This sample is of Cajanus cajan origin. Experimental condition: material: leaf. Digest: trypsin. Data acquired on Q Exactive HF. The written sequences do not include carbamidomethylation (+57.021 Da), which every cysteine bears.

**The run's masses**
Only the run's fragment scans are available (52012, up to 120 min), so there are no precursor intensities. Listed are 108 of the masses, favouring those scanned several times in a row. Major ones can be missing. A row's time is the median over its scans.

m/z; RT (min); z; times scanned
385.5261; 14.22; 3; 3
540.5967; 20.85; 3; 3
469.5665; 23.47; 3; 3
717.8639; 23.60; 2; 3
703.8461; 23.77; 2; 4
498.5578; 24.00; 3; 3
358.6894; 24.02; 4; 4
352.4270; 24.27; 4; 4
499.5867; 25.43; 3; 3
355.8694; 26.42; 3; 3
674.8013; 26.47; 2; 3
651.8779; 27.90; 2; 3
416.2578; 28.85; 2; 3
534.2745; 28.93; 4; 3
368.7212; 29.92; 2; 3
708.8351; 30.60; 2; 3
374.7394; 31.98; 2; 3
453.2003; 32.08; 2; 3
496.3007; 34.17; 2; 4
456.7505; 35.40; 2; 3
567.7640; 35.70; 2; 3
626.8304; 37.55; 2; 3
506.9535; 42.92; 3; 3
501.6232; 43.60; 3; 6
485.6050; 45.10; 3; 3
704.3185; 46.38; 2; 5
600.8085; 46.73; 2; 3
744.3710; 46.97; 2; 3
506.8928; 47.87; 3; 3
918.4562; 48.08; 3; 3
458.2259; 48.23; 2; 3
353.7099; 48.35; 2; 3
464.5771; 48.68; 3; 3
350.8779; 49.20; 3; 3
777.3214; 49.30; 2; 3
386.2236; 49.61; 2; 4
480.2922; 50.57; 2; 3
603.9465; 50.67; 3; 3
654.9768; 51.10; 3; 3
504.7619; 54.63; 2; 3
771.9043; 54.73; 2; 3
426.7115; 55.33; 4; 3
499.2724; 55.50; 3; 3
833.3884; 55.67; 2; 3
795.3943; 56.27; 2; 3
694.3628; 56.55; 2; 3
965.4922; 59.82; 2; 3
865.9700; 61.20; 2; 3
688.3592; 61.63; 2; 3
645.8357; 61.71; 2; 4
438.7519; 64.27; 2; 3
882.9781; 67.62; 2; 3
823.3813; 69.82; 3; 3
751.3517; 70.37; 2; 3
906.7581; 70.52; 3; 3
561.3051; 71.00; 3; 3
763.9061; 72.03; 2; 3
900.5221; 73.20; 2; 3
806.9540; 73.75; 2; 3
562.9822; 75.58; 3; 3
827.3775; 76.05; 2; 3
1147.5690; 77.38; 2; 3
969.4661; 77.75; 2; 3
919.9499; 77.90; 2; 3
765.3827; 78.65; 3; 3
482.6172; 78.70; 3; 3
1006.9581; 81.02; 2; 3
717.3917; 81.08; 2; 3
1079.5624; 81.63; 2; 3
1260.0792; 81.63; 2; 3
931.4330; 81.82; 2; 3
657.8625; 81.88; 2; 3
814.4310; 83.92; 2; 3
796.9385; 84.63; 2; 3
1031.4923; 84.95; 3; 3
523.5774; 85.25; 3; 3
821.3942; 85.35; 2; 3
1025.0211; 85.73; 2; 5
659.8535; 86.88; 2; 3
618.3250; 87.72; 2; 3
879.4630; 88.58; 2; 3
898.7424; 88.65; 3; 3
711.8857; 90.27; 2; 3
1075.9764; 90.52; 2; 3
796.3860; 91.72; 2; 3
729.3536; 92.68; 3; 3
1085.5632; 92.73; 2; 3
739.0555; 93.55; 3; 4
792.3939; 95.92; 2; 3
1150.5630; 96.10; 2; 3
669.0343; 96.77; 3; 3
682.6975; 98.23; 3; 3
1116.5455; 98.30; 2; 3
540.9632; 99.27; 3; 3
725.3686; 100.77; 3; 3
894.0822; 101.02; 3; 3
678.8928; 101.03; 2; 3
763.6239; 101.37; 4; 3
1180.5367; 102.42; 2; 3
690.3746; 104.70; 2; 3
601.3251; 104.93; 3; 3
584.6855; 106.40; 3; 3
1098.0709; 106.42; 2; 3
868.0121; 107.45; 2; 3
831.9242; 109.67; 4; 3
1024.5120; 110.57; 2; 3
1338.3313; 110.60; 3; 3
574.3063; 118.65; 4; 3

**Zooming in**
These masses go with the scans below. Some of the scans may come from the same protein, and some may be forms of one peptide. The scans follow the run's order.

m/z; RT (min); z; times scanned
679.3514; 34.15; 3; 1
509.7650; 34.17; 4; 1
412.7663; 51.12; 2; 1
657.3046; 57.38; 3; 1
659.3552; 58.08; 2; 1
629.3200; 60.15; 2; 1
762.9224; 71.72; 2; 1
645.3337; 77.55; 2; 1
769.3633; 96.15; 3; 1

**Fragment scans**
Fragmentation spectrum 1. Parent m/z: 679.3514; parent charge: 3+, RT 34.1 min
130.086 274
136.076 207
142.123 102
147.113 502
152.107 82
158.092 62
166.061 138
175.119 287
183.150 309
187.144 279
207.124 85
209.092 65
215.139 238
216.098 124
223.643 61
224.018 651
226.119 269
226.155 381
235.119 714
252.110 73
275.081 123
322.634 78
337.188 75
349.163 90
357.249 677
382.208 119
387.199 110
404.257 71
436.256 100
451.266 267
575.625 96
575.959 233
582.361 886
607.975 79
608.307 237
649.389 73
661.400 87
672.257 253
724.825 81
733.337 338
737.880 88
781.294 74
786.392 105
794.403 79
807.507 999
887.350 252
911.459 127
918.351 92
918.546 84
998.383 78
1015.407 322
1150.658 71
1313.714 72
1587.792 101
Matches:
* LTPHNCYSQQPKPQPIK: very high, 99%
Identified fragments:
  130.086 y1-NH3
  136.076 immonium Y
  147.113 y1
  187.144 a2
  207.124 internal PH-CO
  215.139 b2
  216.098 internal SQ
  226.119 internal QP
  226.155 internal PK
  235.119 internal PH
  252.110 internal HN
  275.081 internal NC
  349.163 internal PHN
  357.249 y3
  404.257 y7++
  436.256 internal PQPI
  451.266 internal QPKP
  575.625 y14+++
  582.361 y5
  607.975 y15+++
  661.400 internal PKPQPI
  672.257 internal PHNCY
  794.403 y13++
  807.507 y7
  911.459 y15++
  918.546 y8-NH3
  1150.658 y10
  1313.714 y11
  1587.792 y13

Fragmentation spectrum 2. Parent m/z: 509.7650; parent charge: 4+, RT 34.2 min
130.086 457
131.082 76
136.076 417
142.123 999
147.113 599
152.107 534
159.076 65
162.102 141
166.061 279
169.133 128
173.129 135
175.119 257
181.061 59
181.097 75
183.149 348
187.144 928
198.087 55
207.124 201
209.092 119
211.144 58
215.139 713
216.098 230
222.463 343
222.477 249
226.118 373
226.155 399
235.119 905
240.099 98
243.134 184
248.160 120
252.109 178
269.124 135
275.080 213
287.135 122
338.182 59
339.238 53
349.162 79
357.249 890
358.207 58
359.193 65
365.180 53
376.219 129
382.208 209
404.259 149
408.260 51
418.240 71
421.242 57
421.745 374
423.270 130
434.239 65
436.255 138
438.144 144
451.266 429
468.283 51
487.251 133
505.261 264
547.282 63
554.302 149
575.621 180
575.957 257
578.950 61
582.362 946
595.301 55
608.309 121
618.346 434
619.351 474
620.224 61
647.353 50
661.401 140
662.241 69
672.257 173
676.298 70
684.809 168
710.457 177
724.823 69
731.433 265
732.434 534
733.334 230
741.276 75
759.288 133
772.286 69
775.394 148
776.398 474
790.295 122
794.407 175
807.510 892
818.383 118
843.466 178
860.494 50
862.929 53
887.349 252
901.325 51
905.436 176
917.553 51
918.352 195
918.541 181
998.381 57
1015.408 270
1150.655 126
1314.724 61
The same neutral mass as scan 1, at another charge and at about the same time. Recurring here: that scan's y1, y3, y5, y7, y7++, y10, y13++ and y14+++.
Matches:
* LTPHNCYSQQPKPQPIK: very high, 99%
Identified fragments:
  130.086 y1-NH3
  136.076 immonium Y
  147.113 y1
  187.144 a2
  215.139 b2
  339.238 y3-H2O
  349.162 internal PHN
  357.249 y3
  404.259 y7++
  436.255 internal PQPI
  438.144 internal NCY
  451.266 internal QPKP
  468.283 y8++
  505.261 p-H2O++++
  575.621 y14+++
  575.957 y14+++ iso1
  582.362 y5
  661.401 internal PKPQPI
  672.257 internal PHNCY
  710.457 y6
  759.288 internal PHNCYS
  794.407 y13++
  807.510 y7
  862.929 y14++
  918.541 y8-NH3
  1150.655 y10

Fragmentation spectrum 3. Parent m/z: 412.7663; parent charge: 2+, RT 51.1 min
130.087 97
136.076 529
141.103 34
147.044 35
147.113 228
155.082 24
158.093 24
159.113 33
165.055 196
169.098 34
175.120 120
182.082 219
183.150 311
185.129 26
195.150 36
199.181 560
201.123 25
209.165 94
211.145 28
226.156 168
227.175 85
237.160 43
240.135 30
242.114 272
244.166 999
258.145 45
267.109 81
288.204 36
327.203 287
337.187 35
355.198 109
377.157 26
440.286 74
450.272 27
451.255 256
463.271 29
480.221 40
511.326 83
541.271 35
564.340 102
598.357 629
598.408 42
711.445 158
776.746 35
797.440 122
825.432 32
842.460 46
Matches:
* LLSGPIPK: moderate, 80%
* LLVPSAPK: very low, 10%
Another sequence also explains some of the peaks.
Identified fragments for the leading candidate:
  130.087 y1-NH3
  147.113 y1
  155.082 internal GP
  183.150 internal PI-CO
  199.181 a2
  201.123 internal LS
  209.165 b2-H2O
  211.145 internal PI
  226.156 y2-H2O
  227.175 b2
  240.135 internal LSG-H2O
  242.114 internal SGP
  244.166 y2
  258.145 internal LSG
  355.198 internal LSGP
  450.272 b5-H2O
  511.326 y5
  598.357 y6
  711.445 y7

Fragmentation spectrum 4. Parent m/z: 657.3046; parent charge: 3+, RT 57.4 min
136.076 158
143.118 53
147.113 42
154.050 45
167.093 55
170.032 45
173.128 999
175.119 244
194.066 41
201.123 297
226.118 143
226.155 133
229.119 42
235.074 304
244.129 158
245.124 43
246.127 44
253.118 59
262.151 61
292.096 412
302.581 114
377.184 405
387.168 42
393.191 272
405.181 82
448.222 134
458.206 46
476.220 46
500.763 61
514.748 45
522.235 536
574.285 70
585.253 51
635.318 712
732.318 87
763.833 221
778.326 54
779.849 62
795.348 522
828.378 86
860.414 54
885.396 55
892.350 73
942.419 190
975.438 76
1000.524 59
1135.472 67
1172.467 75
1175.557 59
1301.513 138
Matches:
* SLDKPKEDDFCLEMSR: very high, 99%
Identified fragments:
  173.128 a2
  175.119 y1
  201.123 b2
  226.155 internal KP
  229.119 internal LD
  244.129 internal DK
  245.124 y2-NH3
  262.151 y2
  393.191 y3
  514.748 b9++
  522.235 y4
  585.253 internal PKEDD
  635.318 y5
  732.318 internal PKEDDF
  763.833 y12++
  778.326 y6-NH3
  795.348 y6
  885.396 y14++
  942.419 y7
  1172.467 y9
  1175.557 b10
  1301.513 y10

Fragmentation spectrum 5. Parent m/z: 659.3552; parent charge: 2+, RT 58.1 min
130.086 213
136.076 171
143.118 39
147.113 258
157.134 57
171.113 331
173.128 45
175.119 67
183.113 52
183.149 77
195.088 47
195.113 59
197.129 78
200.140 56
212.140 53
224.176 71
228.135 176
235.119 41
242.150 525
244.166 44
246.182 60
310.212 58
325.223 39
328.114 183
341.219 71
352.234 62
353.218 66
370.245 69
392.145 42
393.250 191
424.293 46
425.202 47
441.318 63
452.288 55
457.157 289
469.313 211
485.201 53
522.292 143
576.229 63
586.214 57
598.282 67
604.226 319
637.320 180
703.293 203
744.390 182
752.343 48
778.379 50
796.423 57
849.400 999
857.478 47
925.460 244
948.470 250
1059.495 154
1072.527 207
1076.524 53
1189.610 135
Matches:
* KLQVPDDEFVK: very high, 99%
Identified fragments:
  130.086 y1-NH3
  147.113 y1
  197.129 internal VP
  200.140 internal QV-CO
  224.176 b2-H2O
  228.135 internal QV
  242.150 internal LQ
  246.182 y2
  328.114 internal PDD
  341.219 internal LQV
  352.234 b3-H2O
  353.218 b3-NH3
  370.245 b3
  392.145 internal DEF
  393.250 y3
  425.202 y7++
  441.318 a4
  452.288 b4-NH3
  457.157 internal PDDE
  469.313 b4
  522.292 y4
  604.226 internal PDDEF
  637.320 y5
  703.293 internal PDDEFV
  752.343 y6
  796.423 b7
  849.400 y7
  925.460 b8
  948.470 y8
  1059.495 y9-NH3
  1072.527 b9
  1076.524 y9
  1189.610 y10

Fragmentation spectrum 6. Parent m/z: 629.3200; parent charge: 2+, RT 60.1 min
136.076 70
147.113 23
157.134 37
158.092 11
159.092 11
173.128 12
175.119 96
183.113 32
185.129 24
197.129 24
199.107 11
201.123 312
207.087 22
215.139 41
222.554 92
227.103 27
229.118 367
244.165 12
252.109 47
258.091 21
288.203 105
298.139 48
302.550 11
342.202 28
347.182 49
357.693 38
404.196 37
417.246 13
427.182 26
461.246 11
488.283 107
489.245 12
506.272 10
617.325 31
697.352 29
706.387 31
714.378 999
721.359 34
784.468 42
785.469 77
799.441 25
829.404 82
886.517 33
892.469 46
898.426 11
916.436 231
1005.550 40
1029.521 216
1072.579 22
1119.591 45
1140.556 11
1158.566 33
Matches:
* VELSDPEAELR: very high, 99%
Identified fragments:
  158.092 y1-NH3
  175.119 y1
  199.107 internal PE-CO
  201.123 a2
  227.103 internal PE
  229.118 b2
  288.203 y2
  298.139 internal PEA
  342.202 b3
  357.693 y6++
  417.246 y3
  427.182 internal PEAE
  488.283 y4
  617.325 y5
  697.352 y6-NH3
  714.378 y6
  829.404 y7
  898.426 y8-H2O
  916.436 y8
  1029.521 y9
  1140.556 y10-H2O
  1158.566 y10

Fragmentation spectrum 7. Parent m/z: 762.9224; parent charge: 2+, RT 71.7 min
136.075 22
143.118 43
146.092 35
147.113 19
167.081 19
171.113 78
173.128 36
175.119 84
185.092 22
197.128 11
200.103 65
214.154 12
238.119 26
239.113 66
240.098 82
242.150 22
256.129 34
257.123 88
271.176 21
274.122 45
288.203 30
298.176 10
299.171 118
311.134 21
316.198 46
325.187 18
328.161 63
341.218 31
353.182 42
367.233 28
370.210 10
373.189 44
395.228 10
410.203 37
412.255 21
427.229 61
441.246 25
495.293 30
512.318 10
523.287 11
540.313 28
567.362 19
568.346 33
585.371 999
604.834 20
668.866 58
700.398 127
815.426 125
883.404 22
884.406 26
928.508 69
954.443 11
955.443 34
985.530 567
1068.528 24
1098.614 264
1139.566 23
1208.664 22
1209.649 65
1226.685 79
Matches:
* VAQQLGLDDPSIIR: very high, 99%
Identified fragments:
  143.118 a2
  167.081 internal PS-H2O
  171.113 b2
  175.119 y1
  185.092 internal PS
  200.103 internal AQ
  214.154 internal QL-CO
  242.150 internal QL
  257.123 internal QQ
  271.176 a3
  288.203 y2
  298.176 internal PSI
  299.171 b3
  328.161 internal AQQ
  370.210 internal QQL
  410.203 b4-NH3
  412.255 internal QLGL
  427.229 b4
  441.246 internal AQQL
  512.318 a5
  523.287 b5-NH3
  540.313 b5
  567.362 y5-H2O
  568.346 y5-NH3
  585.371 y5
  604.834 y11-H2O++
  668.866 y12-H2O++
  700.398 y6
  815.426 y7
  928.508 y8
  985.530 y9
  1098.614 y10
  1208.664 y11-H2O
  1209.649 y11-NH3

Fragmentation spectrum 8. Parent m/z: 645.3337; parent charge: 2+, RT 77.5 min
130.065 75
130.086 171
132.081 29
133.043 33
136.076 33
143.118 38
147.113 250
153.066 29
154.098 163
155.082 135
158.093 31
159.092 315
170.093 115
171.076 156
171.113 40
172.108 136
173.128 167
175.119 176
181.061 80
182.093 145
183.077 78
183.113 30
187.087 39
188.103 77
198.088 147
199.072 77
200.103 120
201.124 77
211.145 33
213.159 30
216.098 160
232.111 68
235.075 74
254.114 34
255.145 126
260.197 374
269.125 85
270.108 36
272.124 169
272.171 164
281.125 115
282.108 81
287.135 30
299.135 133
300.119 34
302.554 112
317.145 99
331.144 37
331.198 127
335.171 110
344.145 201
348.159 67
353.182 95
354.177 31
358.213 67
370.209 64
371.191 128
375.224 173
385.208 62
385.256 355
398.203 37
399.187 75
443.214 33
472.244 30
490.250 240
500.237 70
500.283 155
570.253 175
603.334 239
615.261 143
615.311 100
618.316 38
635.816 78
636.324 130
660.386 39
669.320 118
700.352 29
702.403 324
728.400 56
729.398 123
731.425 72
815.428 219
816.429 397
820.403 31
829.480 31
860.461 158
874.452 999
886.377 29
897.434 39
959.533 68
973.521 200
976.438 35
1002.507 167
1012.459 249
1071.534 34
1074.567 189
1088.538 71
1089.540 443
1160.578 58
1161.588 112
Matches:
* QSTVGDVLDDLK: very high, 99%
Identified fragments:
  130.086 y1-NH3
  147.113 y1
  188.103 a2
  198.088 b2-H2O
  199.072 b2-NH3
  216.098 b2
  260.197 y2
  272.124 internal VGD
  299.135 b3-H2O
  300.119 b3-NH3
  317.145 b3
  344.145 internal LDD
  371.191 internal VGDV
  375.224 y3
  385.208 internal GDVL
  398.203 b4-H2O
  399.187 b4-NH3
  443.214 internal DVLD
  472.244 y4-H2O
  490.250 y4
  570.253 b6-H2O
  603.334 y5
  636.324 p-H2O++
  669.320 b7-H2O
  702.403 y6
  874.452 y8
  897.434 b9-H2O
  973.521 y9
  1012.459 b10-H2O
  1074.567 y10

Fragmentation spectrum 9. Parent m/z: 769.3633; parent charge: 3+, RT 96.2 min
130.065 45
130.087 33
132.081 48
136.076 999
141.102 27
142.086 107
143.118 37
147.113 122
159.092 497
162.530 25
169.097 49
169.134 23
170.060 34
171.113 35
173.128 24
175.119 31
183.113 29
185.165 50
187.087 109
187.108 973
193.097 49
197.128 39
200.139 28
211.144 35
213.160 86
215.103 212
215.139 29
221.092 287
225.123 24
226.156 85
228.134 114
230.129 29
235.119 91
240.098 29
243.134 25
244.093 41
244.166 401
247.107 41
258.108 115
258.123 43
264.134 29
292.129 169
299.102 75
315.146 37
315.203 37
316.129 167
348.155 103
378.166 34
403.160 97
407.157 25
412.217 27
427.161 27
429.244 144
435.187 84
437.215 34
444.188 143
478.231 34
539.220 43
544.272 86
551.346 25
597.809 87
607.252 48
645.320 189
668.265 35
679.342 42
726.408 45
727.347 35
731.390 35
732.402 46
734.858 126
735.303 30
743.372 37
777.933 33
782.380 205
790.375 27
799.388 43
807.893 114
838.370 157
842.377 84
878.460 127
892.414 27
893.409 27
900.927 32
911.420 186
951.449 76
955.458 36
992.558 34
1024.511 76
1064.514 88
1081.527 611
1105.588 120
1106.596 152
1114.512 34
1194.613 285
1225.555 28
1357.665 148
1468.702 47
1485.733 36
Matches:
* DVYGAWEQYLGLEHTDNAPK: very high, 99%
Identified fragments:
  130.087 y1-NH3
  136.076 immonium Y
  141.102 internal AP-CO
  143.118 internal LG-CO
  147.113 y1
  159.092 immonium W
  169.097 internal AP
  171.113 internal LG
  187.108 a2
  193.097 internal YG-CO
  215.103 b2
  215.139 internal LE-CO
  221.092 internal YG
  225.123 internal LE-H2O
  226.156 y2-H2O
  230.129 internal AW-CO
  240.098 internal EQ-H2O
  243.134 internal LE
  244.166 y2
  258.108 internal EQ
  258.123 internal AW
  264.134 internal QY-CO
  292.129 internal QY
  315.146 internal GAW
  315.203 y3
  316.129 internal WE
  378.166 b3
  412.217 y4-NH3
  429.244 y4
  435.187 b4
  437.215 internal GLEH
  444.188 internal WEQ
  544.272 y5
  597.809 y11++
  607.252 internal WEQY
  645.320 y6
  679.342 y12++
  734.858 y13-NH3++
  743.372 y13++
  782.380 y7
  807.893 y14++
  892.414 y15-NH3++
  893.409 y8-H2O
  900.927 y15++
  911.420 y8
  1024.511 y9
  1081.527 y10
  1194.613 y11
  1225.555 b10
  1357.665 y12
  1468.702 y13-NH3
  1485.733 y13

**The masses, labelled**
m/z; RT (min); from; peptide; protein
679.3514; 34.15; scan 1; LTPHNCYSQQPKPQPIK; ubiquitinyl hydrolase 1 (A0A151TVL2)
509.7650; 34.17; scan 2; LTPHNCYSQQPKPQPIK; ubiquitinyl hydrolase 1 (A0A151TVL2)
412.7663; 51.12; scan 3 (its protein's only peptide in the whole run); LLSGPIPK (uncertain); non-specific serine/threonine protein kinase (A0A151R691), if the peptide is right (rests on one peptide)
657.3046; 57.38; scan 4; SLDKPKEDDFCLEMSR; ubiquitinyl hydrolase 1 (A0A151TVL2)
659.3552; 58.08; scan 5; KLQVPDDEFVK; ubiquitinyl hydrolase 1 (A0A151TVL2)
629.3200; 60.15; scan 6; VELSDPEAELR; ubiquitinyl hydrolase 1 (A0A151TVL2)
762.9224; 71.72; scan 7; VAQQLGLDDPSIIR; ubiquitinyl hydrolase 1 (A0A151TVL2)
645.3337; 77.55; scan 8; QSTVGDVLDDLK; ubiquitinyl hydrolase 1 (A0A151TVL2)
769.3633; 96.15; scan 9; DVYGAWEQYLGLEHTDNAPK; ubiquitinyl hydrolase 1 (A0A151TVL2)

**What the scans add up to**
- Scans 1, 2, 4, 5, 6, 7, 8 and 9: 7 peptides of ubiquitinyl hydrolase 1 (KK1_010291, A0A151TVL2). These scans cover residues 796-811, 822-852, 913-924, 927-937, 1057-1067 and 1095-1114 of its 1134 residues.